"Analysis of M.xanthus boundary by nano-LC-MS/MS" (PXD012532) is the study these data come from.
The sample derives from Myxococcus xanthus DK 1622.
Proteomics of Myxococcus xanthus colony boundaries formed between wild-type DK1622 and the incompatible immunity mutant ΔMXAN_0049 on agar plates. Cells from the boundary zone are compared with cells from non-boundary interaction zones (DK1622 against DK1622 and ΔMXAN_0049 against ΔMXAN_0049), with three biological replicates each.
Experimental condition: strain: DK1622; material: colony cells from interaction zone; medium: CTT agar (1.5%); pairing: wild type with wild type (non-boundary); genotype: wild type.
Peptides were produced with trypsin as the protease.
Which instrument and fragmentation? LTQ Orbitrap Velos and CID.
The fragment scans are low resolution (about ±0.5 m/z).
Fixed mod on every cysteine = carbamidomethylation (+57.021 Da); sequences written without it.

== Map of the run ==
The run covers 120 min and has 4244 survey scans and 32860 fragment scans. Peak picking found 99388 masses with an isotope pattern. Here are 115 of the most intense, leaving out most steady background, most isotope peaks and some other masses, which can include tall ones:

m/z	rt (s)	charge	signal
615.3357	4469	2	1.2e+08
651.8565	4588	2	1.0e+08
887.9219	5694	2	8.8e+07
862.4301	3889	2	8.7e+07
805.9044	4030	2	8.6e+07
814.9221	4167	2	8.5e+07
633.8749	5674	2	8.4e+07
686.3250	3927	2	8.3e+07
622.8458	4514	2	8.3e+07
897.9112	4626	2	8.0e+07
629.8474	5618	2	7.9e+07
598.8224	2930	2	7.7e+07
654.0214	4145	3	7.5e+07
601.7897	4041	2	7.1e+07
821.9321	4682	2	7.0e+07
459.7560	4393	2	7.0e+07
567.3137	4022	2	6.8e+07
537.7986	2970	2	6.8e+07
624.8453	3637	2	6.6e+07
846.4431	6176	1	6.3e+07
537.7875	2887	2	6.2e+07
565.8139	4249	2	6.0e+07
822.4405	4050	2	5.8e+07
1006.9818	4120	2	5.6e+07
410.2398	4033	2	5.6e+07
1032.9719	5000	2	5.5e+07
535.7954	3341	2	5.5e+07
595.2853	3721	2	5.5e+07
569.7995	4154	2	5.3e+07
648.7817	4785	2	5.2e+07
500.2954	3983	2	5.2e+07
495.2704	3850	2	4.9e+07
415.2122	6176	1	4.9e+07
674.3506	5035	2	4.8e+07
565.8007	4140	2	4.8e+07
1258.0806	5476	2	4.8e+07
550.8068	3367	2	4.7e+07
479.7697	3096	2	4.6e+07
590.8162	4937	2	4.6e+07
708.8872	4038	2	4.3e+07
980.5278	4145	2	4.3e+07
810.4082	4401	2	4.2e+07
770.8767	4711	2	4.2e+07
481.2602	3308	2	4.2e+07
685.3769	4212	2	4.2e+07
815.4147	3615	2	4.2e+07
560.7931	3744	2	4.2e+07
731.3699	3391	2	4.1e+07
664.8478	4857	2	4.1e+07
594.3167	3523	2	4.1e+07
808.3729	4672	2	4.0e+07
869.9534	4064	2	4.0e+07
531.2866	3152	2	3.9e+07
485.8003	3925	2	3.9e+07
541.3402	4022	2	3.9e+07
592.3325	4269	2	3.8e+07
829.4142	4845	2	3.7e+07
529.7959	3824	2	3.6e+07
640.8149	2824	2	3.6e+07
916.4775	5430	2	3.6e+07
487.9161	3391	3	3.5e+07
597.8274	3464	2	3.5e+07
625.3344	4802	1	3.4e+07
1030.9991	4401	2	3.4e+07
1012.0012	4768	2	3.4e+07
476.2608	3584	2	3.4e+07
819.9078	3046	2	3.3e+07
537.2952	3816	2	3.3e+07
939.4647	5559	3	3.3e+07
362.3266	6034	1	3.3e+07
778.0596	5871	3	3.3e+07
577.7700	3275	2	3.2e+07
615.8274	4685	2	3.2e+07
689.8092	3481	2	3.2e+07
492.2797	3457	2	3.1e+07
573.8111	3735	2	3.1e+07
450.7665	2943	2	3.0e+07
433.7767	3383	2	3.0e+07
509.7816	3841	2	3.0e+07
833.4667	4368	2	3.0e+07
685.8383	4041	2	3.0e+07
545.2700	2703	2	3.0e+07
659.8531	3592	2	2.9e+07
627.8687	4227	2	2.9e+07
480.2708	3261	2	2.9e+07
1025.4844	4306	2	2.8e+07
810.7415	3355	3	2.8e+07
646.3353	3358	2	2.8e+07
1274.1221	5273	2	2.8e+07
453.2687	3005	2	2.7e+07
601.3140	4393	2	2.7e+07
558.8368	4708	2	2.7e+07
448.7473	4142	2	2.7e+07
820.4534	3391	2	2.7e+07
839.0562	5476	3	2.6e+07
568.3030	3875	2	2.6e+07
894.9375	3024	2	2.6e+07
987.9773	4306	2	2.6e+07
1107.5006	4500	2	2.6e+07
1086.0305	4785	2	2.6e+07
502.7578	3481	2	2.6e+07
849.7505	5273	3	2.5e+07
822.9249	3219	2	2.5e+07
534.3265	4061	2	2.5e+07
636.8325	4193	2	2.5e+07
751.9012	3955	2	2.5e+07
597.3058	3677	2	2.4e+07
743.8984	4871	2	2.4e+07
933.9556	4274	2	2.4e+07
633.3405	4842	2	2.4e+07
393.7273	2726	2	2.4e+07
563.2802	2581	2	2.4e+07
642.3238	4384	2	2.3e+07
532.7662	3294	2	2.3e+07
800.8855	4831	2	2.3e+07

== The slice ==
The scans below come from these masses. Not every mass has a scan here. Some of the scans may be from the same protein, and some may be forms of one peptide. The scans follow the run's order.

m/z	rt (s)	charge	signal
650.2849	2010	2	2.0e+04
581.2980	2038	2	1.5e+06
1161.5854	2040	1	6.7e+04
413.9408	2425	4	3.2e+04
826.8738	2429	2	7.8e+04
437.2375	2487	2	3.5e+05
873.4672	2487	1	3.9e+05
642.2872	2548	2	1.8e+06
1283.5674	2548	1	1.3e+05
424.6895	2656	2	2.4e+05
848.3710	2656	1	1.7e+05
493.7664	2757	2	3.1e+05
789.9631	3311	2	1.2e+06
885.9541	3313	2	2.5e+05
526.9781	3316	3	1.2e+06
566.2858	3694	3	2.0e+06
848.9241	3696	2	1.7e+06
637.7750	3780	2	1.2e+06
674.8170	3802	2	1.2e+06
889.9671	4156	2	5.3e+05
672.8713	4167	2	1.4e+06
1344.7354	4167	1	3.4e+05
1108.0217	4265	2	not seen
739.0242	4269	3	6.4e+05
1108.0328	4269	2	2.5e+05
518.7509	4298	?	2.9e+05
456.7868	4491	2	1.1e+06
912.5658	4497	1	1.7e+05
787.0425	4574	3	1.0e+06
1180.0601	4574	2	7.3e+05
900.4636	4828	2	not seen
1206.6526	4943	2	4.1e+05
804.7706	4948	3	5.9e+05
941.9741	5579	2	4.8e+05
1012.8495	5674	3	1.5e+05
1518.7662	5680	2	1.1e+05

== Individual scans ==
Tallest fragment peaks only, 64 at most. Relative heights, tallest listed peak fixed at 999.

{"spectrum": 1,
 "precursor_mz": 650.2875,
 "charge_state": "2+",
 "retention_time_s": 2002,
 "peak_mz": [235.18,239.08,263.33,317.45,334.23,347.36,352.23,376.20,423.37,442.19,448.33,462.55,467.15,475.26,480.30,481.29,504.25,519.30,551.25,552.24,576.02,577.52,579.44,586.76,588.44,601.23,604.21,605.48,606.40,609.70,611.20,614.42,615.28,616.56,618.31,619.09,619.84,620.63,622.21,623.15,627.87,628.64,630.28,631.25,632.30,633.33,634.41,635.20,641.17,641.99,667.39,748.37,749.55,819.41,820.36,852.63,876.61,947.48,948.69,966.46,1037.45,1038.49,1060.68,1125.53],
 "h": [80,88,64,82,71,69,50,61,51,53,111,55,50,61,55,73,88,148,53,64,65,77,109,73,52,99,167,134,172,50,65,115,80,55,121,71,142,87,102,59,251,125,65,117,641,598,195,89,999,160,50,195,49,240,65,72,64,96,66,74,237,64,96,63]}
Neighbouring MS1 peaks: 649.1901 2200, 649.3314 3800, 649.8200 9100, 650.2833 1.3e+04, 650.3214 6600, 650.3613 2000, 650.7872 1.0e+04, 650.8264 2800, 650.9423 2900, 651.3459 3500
Proposed peptide: VYAM[Oxidation]ADGQTGDR (0.99)
Fragment assignments:
y4 448.33
y6 633.33
y6 2+ 317.45
y7 748.37
y8 819.41
y9 966.46
y10 1037.45
y10 2+ 519.30
b3 334.23
b4 481.29
b5 552.24
b6 667.39
b11 1125.53
a2 235.18
parent-H2O 2+ 641.17
y6 13C 634.41
y7 13C 749.55
y8 13C 820.36
y10 13C 1038.49

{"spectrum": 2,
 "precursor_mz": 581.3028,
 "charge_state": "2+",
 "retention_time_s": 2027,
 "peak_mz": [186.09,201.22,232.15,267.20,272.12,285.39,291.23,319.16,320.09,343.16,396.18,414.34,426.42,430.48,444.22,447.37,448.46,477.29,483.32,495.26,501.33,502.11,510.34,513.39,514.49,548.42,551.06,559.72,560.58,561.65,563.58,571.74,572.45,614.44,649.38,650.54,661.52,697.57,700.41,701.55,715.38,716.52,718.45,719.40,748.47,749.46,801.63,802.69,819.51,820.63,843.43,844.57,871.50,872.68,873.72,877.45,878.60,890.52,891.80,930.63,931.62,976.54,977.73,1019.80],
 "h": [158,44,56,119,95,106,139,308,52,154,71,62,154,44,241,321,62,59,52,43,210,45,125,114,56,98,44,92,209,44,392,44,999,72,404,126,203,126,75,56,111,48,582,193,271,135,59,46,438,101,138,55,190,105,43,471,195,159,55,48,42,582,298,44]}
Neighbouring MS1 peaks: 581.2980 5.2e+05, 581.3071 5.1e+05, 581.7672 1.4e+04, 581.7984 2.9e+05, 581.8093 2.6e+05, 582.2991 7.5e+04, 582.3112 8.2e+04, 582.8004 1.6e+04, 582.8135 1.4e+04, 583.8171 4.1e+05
Proposed peptide: AAEATGTLQSGR (0.90)
Fragment assignments:
y2 232.15
y3 319.16
y4 447.37
y5 560.58
y6 661.52
y7 718.45
y8 819.51
y9 890.52
y10 2+ 510.34
b3 272.12
b4 343.16
b5 444.22
b6 501.33
b8 715.38
b9 843.43
b10 930.63
y7-H2O 700.41
y8-H2O 801.63
b5-H2O 426.42
b6-H2O 483.32
parent-H2O 2+ 572.45
y4 13C 448.46
y5 13C 561.65
b8 13C 716.52
y7 13C 719.40
y8 13C 820.63
b9 13C 844.57

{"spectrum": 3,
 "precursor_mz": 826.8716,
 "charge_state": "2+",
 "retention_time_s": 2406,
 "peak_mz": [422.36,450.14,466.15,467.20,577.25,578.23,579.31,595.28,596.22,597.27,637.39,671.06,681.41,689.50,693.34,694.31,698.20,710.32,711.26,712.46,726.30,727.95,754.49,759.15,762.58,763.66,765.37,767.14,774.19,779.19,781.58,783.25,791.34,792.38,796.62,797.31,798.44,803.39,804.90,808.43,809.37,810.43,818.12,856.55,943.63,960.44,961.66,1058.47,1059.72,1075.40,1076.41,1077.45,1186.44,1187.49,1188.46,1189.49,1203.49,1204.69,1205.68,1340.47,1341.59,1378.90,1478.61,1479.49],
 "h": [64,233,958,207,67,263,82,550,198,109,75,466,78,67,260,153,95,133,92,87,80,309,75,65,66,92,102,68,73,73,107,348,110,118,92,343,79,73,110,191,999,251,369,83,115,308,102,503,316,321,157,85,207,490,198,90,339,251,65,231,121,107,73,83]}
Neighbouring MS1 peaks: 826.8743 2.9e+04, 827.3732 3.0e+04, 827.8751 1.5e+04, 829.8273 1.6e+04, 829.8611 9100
Proposed peptide: GAALHQDYSDEPGHR (0.99)
Fragment assignments:
y4 466.15
y5 595.28
y6 710.32
y7 797.31
y8 960.44
y9 1075.40
y10 1203.49
y11 1340.47
b5 450.14
b6 578.23
b7 693.34
b10 1058.47
b11 1187.49
b14 1478.61
y5-H2O 577.25
y7-H2O 779.19
y10-NH3 1186.44
a5 422.36
y11 2+ or b13 2+ 671.06
parent-H2O 2+ 818.12
y4 13C 467.20
b6 13C 579.31
y5 13C 596.22
b7 13C 694.31
y9 13C 1076.41
b11 13C 1188.46
y10 13C 1204.69
b14 13C 1479.49

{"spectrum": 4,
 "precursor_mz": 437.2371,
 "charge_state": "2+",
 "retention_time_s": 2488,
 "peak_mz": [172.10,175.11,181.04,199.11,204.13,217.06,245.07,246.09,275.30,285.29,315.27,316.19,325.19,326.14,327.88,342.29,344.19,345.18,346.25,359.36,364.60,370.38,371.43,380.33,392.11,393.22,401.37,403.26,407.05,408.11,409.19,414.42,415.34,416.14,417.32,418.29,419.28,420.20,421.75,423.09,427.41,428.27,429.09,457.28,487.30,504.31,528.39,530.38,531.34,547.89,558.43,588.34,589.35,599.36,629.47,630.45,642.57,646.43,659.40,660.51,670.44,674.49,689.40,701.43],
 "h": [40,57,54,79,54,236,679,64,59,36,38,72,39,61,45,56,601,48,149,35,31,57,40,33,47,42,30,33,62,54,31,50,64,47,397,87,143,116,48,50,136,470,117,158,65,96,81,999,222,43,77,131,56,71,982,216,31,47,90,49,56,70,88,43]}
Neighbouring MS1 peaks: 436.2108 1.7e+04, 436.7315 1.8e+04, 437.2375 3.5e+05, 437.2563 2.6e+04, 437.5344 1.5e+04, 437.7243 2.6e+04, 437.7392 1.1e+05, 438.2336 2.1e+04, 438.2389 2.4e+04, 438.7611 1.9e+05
Proposed peptide: DEVLAAAGK (0.99)
Fragment assignments:
y2 204.13
y3 275.30
y4 346.25
y5 417.32
y6 530.38
y7 629.47
b2 245.07
b3 344.19
b4 457.28
b5 528.39
b6 599.36
b7 670.44
b3-H2O 326.14
a2 217.06
a3 316.19
parent-H2O 2+ 428.27
y5 13C 418.29
y6 13C 531.34
y7 13C 630.45

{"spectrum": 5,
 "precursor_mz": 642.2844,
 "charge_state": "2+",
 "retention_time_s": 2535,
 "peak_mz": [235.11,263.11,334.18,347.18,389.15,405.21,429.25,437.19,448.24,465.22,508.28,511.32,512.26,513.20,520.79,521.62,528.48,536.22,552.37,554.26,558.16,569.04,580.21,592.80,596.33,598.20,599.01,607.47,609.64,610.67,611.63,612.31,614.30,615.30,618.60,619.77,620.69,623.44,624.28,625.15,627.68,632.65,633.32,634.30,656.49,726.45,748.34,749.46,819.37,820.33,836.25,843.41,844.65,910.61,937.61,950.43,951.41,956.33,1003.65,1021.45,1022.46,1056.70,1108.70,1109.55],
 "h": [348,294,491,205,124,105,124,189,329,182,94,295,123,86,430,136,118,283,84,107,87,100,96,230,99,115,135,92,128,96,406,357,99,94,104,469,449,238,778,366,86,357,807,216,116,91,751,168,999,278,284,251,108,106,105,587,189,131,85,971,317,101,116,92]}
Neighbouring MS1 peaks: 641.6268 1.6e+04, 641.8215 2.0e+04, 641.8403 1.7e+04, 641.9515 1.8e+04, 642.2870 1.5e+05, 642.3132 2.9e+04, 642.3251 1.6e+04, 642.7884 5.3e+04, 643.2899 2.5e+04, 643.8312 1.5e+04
Compared with scan 1, the neutral mass is about 16.01 Da lighter. Recurring here: scan 1's b3, y4, y7 and y8. Moved by the same mass, divided by the ion's charge: that scan's b4 to 465.22, b5 to 536.22, y9 to 950.43, y10 to 1021.45, y10 2+ to 511.32.
Proposed peptide: VYAMADGQTGDR (0.99)
Fragment assignments:
y3 347.18
y4 448.24
y7 748.34
y8 819.37
y9 950.43
y10 1021.45
y10 2+ 511.32
y11 2+ 592.80
b2 263.11
b3 334.18
b4 465.22
b5 536.22
b8 836.25
a2 235.11
a4 437.19
a5 508.28
y7 13C 749.46
y8 13C 820.33
y9 13C 951.41
y10 13C 1022.46

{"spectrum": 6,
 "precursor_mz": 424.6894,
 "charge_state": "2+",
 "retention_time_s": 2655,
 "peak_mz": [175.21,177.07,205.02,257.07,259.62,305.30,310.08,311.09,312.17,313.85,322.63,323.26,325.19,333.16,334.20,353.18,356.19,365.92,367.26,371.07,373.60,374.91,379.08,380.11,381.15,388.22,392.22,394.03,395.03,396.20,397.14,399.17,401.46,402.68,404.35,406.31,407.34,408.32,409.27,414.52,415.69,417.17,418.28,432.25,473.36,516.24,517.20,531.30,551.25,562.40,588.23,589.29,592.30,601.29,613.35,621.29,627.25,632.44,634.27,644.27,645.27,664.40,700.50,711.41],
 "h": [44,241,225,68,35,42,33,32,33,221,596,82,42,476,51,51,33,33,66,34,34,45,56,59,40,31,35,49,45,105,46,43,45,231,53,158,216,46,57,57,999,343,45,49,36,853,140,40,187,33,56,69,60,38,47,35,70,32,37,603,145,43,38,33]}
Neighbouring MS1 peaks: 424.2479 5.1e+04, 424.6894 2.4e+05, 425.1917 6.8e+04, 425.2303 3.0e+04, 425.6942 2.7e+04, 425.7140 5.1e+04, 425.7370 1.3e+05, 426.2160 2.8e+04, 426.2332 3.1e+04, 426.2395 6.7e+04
Proposed peptide: GFQVCTH (0.98)
Fragment assignments:
y2 257.07
y3 417.17
y4 516.24
y5 644.27
y5 2+ 322.63
y6 2+ 396.20
b2 205.02
b3 333.16
b4 432.25
b5 592.30
y3-H2O 399.17
y5-NH3 627.25
y5-H2O 2+ 313.85
a2 177.07
parent-H2O 2+ 415.69
y3 13C 418.28
y4 13C 517.20
y5 13C 645.27

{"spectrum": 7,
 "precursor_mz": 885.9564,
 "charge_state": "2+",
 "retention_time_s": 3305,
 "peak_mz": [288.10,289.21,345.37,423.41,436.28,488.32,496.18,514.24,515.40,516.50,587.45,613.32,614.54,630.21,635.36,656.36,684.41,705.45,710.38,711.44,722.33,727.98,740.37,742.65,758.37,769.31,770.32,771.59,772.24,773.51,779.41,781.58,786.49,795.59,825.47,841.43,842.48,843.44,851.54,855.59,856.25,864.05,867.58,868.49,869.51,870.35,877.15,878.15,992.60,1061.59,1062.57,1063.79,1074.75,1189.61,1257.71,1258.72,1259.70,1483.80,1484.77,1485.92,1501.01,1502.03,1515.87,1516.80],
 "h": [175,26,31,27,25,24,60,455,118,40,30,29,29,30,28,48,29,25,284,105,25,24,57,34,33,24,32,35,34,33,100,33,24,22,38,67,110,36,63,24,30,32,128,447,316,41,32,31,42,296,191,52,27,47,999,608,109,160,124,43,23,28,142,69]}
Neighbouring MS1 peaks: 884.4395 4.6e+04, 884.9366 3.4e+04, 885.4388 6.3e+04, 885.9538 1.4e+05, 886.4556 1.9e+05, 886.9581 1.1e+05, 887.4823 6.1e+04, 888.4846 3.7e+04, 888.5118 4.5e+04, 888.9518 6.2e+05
Proposed peptide: RVPPVDDNPAPVPEPTA (0.99)
Fragment assignments:
y3 288.10
y5 514.24
y6 613.32
y7 710.38
y8 781.58
y10 992.60
y15 1515.87
b7 779.41
b10 1061.59
b12 1257.71
b14 1483.80
parent-H2O 2+ 877.15
y5 13C 515.40
y7 13C 711.44
b10 13C 1062.57
b12 13C 1258.72
b14 13C 1484.77
y15 13C 1516.80

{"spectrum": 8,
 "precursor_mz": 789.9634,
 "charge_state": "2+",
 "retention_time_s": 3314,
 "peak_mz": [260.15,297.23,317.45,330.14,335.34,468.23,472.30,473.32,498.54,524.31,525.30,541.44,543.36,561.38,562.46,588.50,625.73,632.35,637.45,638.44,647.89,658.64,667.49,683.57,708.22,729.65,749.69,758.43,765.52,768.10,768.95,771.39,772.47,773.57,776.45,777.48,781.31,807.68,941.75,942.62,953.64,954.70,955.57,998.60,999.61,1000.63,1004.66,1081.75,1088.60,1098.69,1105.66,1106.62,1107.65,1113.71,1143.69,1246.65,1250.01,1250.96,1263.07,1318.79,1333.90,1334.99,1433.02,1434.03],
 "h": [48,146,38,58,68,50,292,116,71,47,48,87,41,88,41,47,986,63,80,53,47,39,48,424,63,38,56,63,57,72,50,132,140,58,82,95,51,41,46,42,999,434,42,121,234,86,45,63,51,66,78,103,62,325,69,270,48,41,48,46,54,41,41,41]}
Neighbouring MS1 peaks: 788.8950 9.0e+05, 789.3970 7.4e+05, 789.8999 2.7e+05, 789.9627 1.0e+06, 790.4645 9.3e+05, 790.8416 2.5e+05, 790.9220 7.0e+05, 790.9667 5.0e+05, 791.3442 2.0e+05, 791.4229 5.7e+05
Proposed peptide: TLDPAKPQVQALAVK (0.90)
Fragment assignments:
y9 953.64
y10 1081.75
y10 2+ 541.44
y12 2+ 625.73
b3 330.14
b13 1333.90
y9 13C 954.70
b13 13C 1334.99

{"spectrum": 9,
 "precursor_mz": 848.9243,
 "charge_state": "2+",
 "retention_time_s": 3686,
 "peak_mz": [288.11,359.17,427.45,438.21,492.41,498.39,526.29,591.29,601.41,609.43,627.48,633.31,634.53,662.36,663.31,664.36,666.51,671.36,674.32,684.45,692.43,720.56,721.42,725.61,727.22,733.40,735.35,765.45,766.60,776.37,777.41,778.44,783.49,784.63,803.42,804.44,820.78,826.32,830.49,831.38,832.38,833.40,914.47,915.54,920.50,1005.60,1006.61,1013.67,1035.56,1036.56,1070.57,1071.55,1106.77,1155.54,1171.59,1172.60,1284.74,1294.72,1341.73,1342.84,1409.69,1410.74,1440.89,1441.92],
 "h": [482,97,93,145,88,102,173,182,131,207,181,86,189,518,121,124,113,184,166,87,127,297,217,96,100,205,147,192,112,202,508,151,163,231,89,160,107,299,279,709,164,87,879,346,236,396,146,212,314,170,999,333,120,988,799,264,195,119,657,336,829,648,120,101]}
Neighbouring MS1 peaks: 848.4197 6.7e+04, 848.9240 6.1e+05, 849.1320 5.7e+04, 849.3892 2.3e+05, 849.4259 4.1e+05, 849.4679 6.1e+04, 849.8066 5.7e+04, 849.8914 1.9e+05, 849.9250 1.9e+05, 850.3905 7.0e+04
Proposed peptide: GAQVGLTGVHDAGMDLR (0.99)
Fragment assignments:
y2 288.11
y5 591.29
y6 662.36
y7 777.41
y8 914.47
y9 1013.67
y10 1070.57
y11 1171.59
y12 1284.74
y13 1341.73
y13 2+ 671.36
y14 1440.89
b6 526.29
b7 627.48
b8 684.45
b9 783.49
b10 920.50
b11 1035.56
b14 1294.72
b15 1409.69
b7-H2O 609.43
b9-H2O 765.45
a6 498.39
y6 13C 663.31
b9-H2O 13C 766.60
y7 13C 778.44
y8 13C 915.54
b11 13C 1036.56
y10 13C 1071.55
y11 13C 1172.60
y13 13C 1342.84
b15 13C 1410.74
y14 13C 1441.92

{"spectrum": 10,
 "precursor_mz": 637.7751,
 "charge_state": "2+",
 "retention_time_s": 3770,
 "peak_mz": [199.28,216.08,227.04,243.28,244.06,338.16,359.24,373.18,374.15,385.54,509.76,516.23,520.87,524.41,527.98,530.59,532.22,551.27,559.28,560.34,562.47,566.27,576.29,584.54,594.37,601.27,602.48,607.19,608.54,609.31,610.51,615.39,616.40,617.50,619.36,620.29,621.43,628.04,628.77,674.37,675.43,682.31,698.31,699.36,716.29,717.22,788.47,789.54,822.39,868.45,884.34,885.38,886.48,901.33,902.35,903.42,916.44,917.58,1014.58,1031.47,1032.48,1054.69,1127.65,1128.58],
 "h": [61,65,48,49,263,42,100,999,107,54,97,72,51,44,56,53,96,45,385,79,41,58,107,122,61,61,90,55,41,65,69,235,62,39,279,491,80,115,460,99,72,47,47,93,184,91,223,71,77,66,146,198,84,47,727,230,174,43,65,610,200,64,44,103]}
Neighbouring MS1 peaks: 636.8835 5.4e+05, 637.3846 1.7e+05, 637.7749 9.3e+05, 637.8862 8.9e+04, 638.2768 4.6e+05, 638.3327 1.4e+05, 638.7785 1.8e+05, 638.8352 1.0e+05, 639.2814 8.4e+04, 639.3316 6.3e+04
Proposed peptide: GWDQNDWPEK (0.99)
Fragment assignments:
y3 373.18
y4 559.28
y5 674.37
y6 788.47
y7 916.44
y8 1031.47
y8 2+ 516.23
y9 2+ 609.31
b2 244.06
b3 359.24
b5 601.27
b6 716.29
b7 902.35
b9 1128.58
b6-H2O 698.31
b7-H2O 884.34
b7-NH3 885.38
a2 216.08
parent-H2O 2+ 628.77
y3 13C 374.15
y4 13C 560.34
b6 13C 717.22
y6 13C 789.54
b7-NH3 13C 886.48
b7 13C 903.42
y7 13C 917.58
y8 13C 1032.48

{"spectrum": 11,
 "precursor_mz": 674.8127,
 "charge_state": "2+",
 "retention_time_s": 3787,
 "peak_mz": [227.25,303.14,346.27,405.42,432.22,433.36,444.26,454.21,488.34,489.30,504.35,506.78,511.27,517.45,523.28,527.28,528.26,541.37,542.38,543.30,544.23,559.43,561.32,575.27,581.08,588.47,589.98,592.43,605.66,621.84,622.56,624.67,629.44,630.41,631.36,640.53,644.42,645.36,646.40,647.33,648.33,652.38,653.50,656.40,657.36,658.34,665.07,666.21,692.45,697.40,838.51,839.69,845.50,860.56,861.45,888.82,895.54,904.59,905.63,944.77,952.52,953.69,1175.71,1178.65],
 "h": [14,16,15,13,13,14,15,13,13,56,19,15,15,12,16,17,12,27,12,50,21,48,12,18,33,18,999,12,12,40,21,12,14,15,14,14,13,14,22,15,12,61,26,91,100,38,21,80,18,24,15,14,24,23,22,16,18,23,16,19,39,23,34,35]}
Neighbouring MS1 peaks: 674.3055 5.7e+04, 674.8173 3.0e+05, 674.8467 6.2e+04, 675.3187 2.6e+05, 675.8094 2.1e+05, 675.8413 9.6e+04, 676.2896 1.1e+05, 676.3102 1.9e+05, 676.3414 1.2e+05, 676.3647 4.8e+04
Proposed peptide: GLPEGGWYGEQR (0.99)
Fragment assignments:
y4 489.30
y5 652.38
y8 952.52
y9 2+ 541.37
y10 1178.65
y10 2+ 589.98
y11 2+ 646.40
b7 697.40
b8 860.56
y5 13C 653.50
y8 13C 953.69

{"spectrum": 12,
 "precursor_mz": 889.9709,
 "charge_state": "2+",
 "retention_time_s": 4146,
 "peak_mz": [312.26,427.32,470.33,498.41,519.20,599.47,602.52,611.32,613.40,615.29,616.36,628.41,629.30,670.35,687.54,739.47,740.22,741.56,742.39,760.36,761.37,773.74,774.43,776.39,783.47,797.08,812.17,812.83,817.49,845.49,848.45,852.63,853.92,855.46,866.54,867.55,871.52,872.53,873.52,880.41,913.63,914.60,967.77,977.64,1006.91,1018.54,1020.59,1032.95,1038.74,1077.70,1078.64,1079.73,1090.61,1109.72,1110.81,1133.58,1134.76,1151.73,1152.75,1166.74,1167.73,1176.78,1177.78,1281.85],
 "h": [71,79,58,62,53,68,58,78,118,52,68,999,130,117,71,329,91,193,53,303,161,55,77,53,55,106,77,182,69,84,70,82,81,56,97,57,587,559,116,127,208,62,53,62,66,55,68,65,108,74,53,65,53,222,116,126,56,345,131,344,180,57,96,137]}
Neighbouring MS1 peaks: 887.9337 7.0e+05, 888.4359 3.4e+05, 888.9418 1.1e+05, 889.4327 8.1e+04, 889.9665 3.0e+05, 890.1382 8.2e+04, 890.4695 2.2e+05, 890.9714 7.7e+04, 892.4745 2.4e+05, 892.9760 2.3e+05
Proposed peptide: SVDPVDGPVTALPGAEVR (0.99)
Fragment assignments:
y6 628.41
y7 741.56
y9 913.63
y11 1109.72
y12 1166.74
y13 1281.85
y16 2+ 797.08
b5 498.41
b6 613.40
b7 670.35
b9 866.54
b11 1038.74
b12 1151.73
b9-H2O 848.45
b11-H2O 1020.59
a5 470.33
y15 2+ or a8 739.47
y6 13C 629.30
y7 13C 742.39
b9 13C 867.55
y9 13C 914.60
y11 13C 1110.81
b12 13C 1152.75
y12 13C 1167.73

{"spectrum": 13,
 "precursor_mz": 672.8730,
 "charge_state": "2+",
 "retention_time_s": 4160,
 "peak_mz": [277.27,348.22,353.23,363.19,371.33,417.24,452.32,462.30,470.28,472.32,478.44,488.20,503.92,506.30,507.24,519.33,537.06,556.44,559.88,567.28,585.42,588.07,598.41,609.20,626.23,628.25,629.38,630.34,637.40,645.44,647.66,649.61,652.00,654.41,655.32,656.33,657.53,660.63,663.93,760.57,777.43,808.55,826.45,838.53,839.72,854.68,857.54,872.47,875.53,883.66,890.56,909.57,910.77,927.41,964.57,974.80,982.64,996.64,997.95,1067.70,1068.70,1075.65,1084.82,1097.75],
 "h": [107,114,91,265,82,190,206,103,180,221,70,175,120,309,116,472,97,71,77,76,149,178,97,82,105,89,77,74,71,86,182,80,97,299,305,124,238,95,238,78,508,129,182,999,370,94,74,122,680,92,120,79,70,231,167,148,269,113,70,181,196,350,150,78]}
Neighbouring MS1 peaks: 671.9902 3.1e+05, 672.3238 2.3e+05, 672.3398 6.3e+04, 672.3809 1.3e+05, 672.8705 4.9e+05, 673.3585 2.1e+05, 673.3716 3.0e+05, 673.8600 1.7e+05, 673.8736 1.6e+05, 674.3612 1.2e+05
Proposed peptide: GLVTVDLQGVDTK (0.99)
Fragment assignments:
y3 363.19
y4 462.30
y5 519.33
y7 760.57
y8 875.53
y10 1075.65
y11 2+ 588.07
b4 371.33
b5 470.28
b6 585.42
b8 826.45
b9 883.66
b10 982.64
b11 1097.75
y8-H2O 857.54
b4-H2O 353.23
b5-H2O 452.32
b6-H2O 567.28
b8-H2O 808.55
b10-H2O 964.57
parent-H2O 2+ 663.93

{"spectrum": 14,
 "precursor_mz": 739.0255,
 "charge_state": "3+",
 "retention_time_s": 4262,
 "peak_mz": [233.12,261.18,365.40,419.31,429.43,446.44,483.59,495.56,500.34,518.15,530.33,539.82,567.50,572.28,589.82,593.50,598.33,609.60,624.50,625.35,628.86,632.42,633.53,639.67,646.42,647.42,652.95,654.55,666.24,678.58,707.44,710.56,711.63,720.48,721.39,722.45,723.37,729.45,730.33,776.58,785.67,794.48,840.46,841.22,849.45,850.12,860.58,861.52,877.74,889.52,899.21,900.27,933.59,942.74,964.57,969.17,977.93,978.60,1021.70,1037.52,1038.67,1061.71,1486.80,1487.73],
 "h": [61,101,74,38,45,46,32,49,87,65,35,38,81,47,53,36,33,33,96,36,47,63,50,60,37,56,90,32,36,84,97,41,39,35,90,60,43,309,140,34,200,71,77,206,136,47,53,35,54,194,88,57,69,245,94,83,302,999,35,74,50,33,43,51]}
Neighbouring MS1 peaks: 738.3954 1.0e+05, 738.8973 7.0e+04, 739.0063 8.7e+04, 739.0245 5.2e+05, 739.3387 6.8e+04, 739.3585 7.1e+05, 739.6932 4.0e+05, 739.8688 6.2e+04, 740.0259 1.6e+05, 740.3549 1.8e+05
Proposed peptide: FIASVQPTHATSDMPWAEAR (0.90)
Fragment assignments:
y5 632.42
y6 729.45
y6 2+ 365.40
y7 860.58
y14 2+ 785.67
y15 2+ 849.45
y16 2+ 899.21
y17 2+ 942.74
y18 2+ 977.93
b2 261.18
b4 419.31
b6 646.42
b13 2+ 678.58
b14 1486.80
y15-NH3 2+ 841.22
y18-H2O 2+ 969.17
b5-H2O 500.34
b9-NH3 964.57
a2 233.12
y6 13C 730.33
y7 13C 861.52

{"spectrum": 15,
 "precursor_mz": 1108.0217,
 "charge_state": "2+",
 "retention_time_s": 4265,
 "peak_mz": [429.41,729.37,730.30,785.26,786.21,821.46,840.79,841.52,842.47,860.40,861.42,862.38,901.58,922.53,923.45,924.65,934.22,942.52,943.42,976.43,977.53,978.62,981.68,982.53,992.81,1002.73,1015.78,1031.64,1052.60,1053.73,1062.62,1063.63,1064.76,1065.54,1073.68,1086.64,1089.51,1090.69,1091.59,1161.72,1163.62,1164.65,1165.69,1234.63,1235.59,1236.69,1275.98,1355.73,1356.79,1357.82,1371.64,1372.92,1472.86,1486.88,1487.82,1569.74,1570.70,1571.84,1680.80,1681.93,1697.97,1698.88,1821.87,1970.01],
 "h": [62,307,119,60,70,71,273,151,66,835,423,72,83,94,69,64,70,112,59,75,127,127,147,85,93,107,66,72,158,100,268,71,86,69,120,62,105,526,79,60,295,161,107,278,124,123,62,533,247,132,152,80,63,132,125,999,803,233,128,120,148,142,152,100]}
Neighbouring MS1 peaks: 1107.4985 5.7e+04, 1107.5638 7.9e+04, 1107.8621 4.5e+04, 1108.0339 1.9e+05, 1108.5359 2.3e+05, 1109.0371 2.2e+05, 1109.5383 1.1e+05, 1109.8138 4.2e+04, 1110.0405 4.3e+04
The same neutral mass as scan 14, at another charge and at about the same time. Recurring here: that scan's b14, y6, y7, y14 2+ and y17 2+.
Proposed peptide: FIASVQPTHATSDMPWAEAR (0.90)
Fragment assignments:
y6 729.37
y7 860.40
y9 1062.62
y10 1163.62
y11 1234.63
y12 1371.64
y13 1472.86
y14 1569.74
y14 2+ 785.26
y15 1697.97
y17 2+ 942.52
b9 981.68
b10 1052.60
b13 1355.73
b14 1486.88
b18 1970.01
y4-NH3 429.41
y15-NH3 1680.80
y6 13C 730.30
y7 13C 861.42
b9 13C 982.53
b10 13C 1053.73
y9 13C 1063.63
y10 13C 1164.65
y11 13C 1235.59
b13 13C 1356.79
b14 13C 1487.82
y14 13C 1570.70
y15-NH3 13C 1681.93
y15 13C 1698.88

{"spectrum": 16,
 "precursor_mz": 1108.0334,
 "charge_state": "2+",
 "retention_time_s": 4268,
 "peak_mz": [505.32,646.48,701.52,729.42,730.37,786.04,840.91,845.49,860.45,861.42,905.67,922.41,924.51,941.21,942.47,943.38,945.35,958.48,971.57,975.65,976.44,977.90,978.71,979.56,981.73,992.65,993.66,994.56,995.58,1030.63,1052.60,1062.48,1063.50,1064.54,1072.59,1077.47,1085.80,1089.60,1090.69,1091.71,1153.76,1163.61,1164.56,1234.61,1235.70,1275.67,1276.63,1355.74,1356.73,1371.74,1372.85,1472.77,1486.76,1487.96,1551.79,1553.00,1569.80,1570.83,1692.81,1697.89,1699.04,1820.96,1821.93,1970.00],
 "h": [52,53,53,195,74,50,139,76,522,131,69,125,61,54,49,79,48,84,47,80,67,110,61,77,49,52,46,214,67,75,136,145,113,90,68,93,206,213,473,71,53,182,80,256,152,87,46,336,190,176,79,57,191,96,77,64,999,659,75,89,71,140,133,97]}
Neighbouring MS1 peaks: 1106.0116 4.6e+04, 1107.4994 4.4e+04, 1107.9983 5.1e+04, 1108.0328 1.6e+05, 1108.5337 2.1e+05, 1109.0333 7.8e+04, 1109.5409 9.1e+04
The same neutral mass as scan 14, at another charge and at about the same time. The peaks in common include scan 14's b6, b14, y6, y7, y17 2+ and y18 2+.
Proposed peptide: FIASVQPTHATSDMPWAEAR (0.99)
Fragment assignments:
y6 729.42
y7 860.45
y8 975.65
y9 1062.48
y10 1163.61
y11 1234.61
y12 1371.74
y13 1472.77
y14 1569.80
y15 1697.89
y17 2+ 942.47
y18 2+ 977.90
b6 646.48
b9 981.73
b10 1052.60
b11 1153.76
b13 1355.74
b14 1486.76
b18 1970.00
y8-NH3 958.48
y14-H2O 1551.79
y6 13C 730.37
y7 13C 861.42
y9 13C 1063.50
y10 13C 1164.56
y11 13C 1235.70
b13 13C 1356.73
y12 13C 1372.85
b14 13C 1487.96
y14 13C 1570.83
y15 13C 1699.04

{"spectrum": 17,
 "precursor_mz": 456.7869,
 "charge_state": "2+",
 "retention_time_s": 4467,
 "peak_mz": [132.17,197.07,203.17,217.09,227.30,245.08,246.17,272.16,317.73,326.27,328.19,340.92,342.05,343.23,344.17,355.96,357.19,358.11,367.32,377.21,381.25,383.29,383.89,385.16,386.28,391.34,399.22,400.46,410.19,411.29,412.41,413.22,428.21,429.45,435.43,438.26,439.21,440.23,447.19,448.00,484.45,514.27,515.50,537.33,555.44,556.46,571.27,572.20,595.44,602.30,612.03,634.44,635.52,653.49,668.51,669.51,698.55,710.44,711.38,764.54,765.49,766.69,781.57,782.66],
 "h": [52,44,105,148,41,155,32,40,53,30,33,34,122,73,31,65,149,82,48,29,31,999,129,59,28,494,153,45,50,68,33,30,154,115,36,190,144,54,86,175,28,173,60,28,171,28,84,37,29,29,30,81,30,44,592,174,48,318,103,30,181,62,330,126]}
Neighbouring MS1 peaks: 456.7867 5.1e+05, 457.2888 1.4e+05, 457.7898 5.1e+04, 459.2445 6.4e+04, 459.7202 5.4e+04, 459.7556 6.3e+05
Proposed peptide: FPLRPVAL (0.99)
Fragment assignments:
y1 132.17
y2 203.17
y4 399.22
y5 555.44
y6 668.51
y7 765.49
y7 2+ 383.29
b2 245.08
b4 514.27
b6 710.44
b7 781.57
b7 2+ 391.34
b7-NH3 764.54
a2 217.09
parent-H2O 2+ 448.00
y5 13C 556.46
y6 13C 669.51
b6 13C 711.38
y7 13C 766.69
b7 13C 782.66

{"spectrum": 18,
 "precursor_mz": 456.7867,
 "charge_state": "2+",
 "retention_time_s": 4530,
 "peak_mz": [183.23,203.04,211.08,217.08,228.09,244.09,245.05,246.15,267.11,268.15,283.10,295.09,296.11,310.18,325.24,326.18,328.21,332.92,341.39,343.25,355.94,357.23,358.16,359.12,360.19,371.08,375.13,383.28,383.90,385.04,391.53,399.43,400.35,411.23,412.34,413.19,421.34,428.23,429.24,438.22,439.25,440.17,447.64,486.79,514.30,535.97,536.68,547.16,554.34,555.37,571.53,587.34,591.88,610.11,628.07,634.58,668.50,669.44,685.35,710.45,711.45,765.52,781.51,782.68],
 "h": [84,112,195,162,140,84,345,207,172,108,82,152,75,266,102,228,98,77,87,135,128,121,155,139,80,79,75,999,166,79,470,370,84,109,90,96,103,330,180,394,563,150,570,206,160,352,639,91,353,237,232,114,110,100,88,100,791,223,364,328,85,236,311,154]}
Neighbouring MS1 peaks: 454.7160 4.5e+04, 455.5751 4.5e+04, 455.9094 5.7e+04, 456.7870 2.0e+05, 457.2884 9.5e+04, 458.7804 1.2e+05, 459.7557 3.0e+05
Same precursor as scan 17. Shared peaks include scan 17's b6, b7, y2, y4, y5, y6, y7 and y7 2+.
Proposed peptide: FPLRPVAL (0.99)
Fragment assignments:
y2 203.04
y4 399.43
y5 555.37
y6 668.50
y7 765.52
y7 2+ 383.28
b2 245.05
b3 358.16
b4 514.30
b6 710.45
b7 781.51
a2 217.08
parent-H2O 2+ 447.64
y4 13C 400.35
y6 13C 669.44
b6 13C 711.45
b7 13C 782.68

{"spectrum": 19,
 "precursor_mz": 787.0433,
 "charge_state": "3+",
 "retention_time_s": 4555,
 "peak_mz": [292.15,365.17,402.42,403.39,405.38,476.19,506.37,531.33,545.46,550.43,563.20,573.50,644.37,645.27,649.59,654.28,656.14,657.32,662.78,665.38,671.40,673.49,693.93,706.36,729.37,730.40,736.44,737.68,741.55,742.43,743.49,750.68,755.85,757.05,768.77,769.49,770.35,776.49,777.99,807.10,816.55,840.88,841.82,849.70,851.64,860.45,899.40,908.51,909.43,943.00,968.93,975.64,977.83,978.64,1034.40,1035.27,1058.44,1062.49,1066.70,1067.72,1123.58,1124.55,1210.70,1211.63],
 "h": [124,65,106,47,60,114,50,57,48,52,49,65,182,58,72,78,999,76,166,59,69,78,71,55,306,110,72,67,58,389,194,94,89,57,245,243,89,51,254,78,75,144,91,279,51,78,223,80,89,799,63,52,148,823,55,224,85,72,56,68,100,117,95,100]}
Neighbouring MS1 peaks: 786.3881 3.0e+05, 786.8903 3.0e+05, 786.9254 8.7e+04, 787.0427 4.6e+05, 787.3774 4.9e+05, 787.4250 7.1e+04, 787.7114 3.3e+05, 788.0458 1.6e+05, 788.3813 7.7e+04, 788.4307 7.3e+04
Against scan 14, this peptide measures about 144.05 Da heavier. Shared peaks include scan 14's y6, y6 2+, y7, y15 2+, y16 2+ and y18 2+. Shifted by that mass, divided by the ion's charge: that scan's b2 to 405.38 (b4 here), b13 2+ to 750.68 (b15 2+ here).
Proposed peptide: SGFIASVQPTHATSDMPWAEAR (0.90)
Fragment assignments:
y6 729.37
y6 2+ 365.17
y7 860.45
y8 975.64
y9 1062.49
y15 2+ 849.70
y16 2+ 899.40
y18 2+ 977.83
b3 292.15
b4 405.38
b5 476.19
b13 2+ 649.59
b15 2+ 750.68
b7-H2O 644.37
b7-H2O 13C 645.27
y6 13C 730.40

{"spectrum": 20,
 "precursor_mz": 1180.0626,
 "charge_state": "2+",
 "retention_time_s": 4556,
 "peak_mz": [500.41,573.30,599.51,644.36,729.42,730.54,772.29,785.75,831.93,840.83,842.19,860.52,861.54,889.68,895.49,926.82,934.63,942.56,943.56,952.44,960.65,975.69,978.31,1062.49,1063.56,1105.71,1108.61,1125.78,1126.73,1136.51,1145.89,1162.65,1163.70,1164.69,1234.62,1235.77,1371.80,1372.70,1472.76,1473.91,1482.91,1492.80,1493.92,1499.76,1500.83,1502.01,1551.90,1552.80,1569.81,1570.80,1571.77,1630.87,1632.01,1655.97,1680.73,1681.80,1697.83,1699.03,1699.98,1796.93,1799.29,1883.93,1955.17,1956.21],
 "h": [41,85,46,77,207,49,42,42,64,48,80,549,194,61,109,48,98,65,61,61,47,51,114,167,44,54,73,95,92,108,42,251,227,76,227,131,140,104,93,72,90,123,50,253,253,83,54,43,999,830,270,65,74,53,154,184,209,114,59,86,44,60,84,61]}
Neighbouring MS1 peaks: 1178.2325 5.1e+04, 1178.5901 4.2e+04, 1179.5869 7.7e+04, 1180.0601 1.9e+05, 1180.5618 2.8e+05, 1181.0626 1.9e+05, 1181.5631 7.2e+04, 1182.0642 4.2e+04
The same neutral mass as scan 19, in a different charge state and at about the same time. Recurring here: that scan's y6, y7, y8, y9 and y18 2+.
Proposed peptide: SGFIASVQPTHATSDMPWAEAR (0.99)
Fragment assignments:
y6 729.42
y7 860.52
y8 975.69
y9 1062.49
y11 1234.62
y12 1371.80
y13 1472.76
y14 1569.81
y15 1697.83
y16 1796.93
y17 1883.93
y17 2+ 942.56
y18 1955.17
y18 2+ 978.31
y21 2+ 1136.51
b11 1125.78
b15 1499.76
b16 1630.87
y14-H2O 1551.90
y15-NH3 1680.73
b7-H2O 644.36
b11-NH3 1108.61
a10 960.65
y6 13C 730.54
y7 13C 861.54
y9 13C 1063.56
y11 13C 1235.77
y12 13C 1372.70
y13 13C 1473.91
b15 13C 1500.83
y14 13C 1570.80
b16 13C 1632.01
y15-NH3 13C 1681.80
y18 13C 1956.21

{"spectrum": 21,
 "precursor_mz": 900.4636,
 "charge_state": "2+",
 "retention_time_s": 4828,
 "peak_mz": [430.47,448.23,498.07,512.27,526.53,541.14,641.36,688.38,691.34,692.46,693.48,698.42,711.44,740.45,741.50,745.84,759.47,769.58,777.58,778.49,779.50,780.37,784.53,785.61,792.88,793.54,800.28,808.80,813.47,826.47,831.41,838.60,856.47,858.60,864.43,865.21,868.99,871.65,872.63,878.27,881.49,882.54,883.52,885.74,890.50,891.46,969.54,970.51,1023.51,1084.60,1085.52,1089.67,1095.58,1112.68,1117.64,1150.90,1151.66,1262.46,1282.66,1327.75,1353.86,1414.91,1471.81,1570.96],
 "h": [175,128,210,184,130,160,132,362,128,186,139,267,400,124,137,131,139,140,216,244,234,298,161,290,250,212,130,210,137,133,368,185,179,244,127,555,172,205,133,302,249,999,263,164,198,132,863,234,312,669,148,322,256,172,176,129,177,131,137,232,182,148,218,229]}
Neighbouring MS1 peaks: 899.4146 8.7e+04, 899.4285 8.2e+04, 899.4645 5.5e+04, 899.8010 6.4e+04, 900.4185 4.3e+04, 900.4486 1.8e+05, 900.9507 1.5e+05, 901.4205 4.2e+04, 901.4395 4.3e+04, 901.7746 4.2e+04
Proposed peptide: ASGAVLALGSDFPVERPN (0.25); something unlisted (0.75)
Fragment assignments:
y6 711.44
y7 858.60
y10 1117.64
y17 2+ 865.21
b9 740.45
b12 1089.67
b16 1570.96
y13 or b15 1414.91

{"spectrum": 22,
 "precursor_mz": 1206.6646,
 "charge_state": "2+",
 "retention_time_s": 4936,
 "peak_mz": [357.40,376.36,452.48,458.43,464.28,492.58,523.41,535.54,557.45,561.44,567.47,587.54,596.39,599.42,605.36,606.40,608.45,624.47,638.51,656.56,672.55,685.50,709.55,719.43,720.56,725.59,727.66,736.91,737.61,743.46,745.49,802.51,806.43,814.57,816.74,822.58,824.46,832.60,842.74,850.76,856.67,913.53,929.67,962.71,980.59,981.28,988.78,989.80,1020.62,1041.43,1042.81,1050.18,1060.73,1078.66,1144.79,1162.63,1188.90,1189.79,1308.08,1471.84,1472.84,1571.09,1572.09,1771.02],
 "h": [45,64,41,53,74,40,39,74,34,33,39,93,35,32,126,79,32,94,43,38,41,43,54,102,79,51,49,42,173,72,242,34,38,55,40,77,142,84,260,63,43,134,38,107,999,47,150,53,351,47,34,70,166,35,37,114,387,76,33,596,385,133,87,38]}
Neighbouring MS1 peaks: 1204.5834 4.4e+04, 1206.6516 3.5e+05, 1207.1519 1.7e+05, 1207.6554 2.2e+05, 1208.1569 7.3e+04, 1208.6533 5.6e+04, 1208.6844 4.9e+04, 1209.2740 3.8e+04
Proposed peptide: VVDLGSATVVPGLTDAHGHLAGLGR (0.90)
Fragment assignments:
y10 988.78
y15 1471.84
y16 1571.09
y18 1771.02
y22 2+ 1050.18
b8 743.46
b9 842.74
b7-H2O 624.47
b8-H2O 725.59
b9-H2O 824.46
b11-H2O 1020.62
a9 814.57
y10 13C 989.80
y15 13C 1472.84
y16 13C 1572.09

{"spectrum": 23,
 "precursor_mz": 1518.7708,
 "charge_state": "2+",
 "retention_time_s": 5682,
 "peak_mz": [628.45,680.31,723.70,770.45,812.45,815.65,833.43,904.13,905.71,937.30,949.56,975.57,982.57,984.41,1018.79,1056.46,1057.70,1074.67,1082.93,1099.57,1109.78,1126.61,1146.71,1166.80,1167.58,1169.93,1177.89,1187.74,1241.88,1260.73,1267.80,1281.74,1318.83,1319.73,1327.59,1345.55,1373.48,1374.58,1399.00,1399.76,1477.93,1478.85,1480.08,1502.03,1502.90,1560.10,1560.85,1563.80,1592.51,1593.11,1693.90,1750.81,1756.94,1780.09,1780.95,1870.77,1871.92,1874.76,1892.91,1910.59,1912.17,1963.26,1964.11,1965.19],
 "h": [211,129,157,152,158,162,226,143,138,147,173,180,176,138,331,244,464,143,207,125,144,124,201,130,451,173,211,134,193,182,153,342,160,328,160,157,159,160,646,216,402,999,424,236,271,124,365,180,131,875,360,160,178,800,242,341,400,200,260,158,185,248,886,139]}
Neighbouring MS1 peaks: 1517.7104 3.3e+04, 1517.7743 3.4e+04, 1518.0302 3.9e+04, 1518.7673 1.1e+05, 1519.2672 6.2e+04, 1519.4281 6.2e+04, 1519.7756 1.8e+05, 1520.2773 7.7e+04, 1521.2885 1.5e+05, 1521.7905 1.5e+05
Relative to scan 12, this peptide measures about 1257.60 Da heavier. The peaks in common include that scan's y6, y11, y12 and y13. Moved by the same mass: scan 12's b6 to 1870.77 (b18 here).
Proposed peptide: LQPGMDADFVALSVDPVDGPVTALPGAEVR (0.90)
Fragment assignments:
y6 628.45
y8 812.45
y11 1109.78
y12 1166.80
y13 1281.74
y15 1477.93
y16 1593.11
y20 1963.26
b9 975.57
b10 1074.67
b13 1345.55
b18 1870.77
b10-H2O 1056.46
b10-NH3 1057.70
b12-NH3 1241.88
b13-H2O 1327.59
b18 13C 1871.92

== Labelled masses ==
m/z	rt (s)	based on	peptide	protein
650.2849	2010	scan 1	VYAM[Oxidation]ADGQTGDR	Lipoprotein (Q1DEJ6)
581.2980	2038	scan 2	AAEATGTLQSGR	Lipoprotein (Q1DEJ6)
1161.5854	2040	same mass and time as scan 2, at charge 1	AAEATGTLQSGR	Lipoprotein (Q1DEJ6)
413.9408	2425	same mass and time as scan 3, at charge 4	GAALHQDYSDEPGHR	Lipoprotein (Q1DEJ6)
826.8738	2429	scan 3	GAALHQDYSDEPGHR	Lipoprotein (Q1DEJ6)
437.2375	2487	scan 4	DEVLAAAGK	Lipoprotein (Q1DEJ6)
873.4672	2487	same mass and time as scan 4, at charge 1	DEVLAAAGK	Lipoprotein (Q1DEJ6)
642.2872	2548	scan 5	VYAMADGQTGDR	Lipoprotein (Q1DEJ6)
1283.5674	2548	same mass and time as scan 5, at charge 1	VYAMADGQTGDR	Lipoprotein (Q1DEJ6)
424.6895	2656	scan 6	GFQVCTH	Lipoprotein (Q1DEJ6)
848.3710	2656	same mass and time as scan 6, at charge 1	GFQVCTH	Lipoprotein (Q1DEJ6)
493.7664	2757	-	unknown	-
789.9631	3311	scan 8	TLDPAKPQVQALAVK	Lipoprotein (Q1DEJ6)
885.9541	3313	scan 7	RVPPVDDNPAPVPEPTA	Lipoprotein (Q1DEJ6)
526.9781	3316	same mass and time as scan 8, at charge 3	TLDPAKPQVQALAVK	Lipoprotein (Q1DEJ6)
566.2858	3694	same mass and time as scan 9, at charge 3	GAQVGLTGVHDAGMDLR	Lipoprotein (Q1DEJ6)
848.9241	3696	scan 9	GAQVGLTGVHDAGMDLR	Lipoprotein (Q1DEJ6)
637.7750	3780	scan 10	GWDQNDWPEK	Lipoprotein (Q1DEJ6)
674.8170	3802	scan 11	GLPEGGWYGEQR	Lipoprotein (Q1DEJ6)
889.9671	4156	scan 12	SVDPVDGPVTALPGAEVR	Lipoprotein (Q1DEJ6)
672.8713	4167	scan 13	GLVTVDLQGVDTK	Lipoprotein (Q1DEJ6)
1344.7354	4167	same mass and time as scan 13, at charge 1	GLVTVDLQGVDTK	Lipoprotein (Q1DEJ6)
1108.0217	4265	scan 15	FIASVQPTHATSDMPWAEAR	Lipoprotein (Q1DEJ6)
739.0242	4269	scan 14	FIASVQPTHATSDMPWAEAR	Lipoprotein (Q1DEJ6)
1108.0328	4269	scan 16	FIASVQPTHATSDMPWAEAR	Lipoprotein (Q1DEJ6)
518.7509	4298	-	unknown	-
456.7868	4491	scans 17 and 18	FPLRPVAL	Lipoprotein (Q1DEJ6)
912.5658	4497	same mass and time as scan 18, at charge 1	FPLRPVAL	Lipoprotein (Q1DEJ6)
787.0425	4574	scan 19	SGFIASVQPTHATSDMPWAEAR	Lipoprotein (Q1DEJ6)
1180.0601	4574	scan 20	SGFIASVQPTHATSDMPWAEAR	Lipoprotein (Q1DEJ6)
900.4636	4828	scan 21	ASGAVLALGSDFPVERPN (only a guess)	Lipoprotein (Q1DEJ6), if the peptide is right
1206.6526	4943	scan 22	VVDLGSATVVPGLTDAHGHLAGLGR	Lipoprotein (Q1DEJ6)
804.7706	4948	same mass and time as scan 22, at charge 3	VVDLGSATVVPGLTDAHGHLAGLGR	Lipoprotein (Q1DEJ6)
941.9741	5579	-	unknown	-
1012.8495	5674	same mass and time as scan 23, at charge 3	LQPGMDADFVALSVDPVDGPVTALPGAEVR	Lipoprotein (Q1DEJ6)
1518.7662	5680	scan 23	LQPGMDADFVALSVDPVDGPVTALPGAEVR	Lipoprotein (Q1DEJ6)

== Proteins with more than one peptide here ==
- Scans 1, 2, 3, 4, 5, 6, 7, 8, 9, 10, 11, 12, 13, 14, 15, 16, 17, 18, 19, 20, 22 and 23: 17 peptides of Lipoprotein (MXAN_0659, Q1DEJ6). These scans cover residues 53-69, 81-95, 106-114, 118-155, 179-188, 200-207, 282-298, 316-327, 358-372, 393-399, 416-427, 447-468, 518-529 and 556-585 of its 600 residues. Scan 21 may belong here too.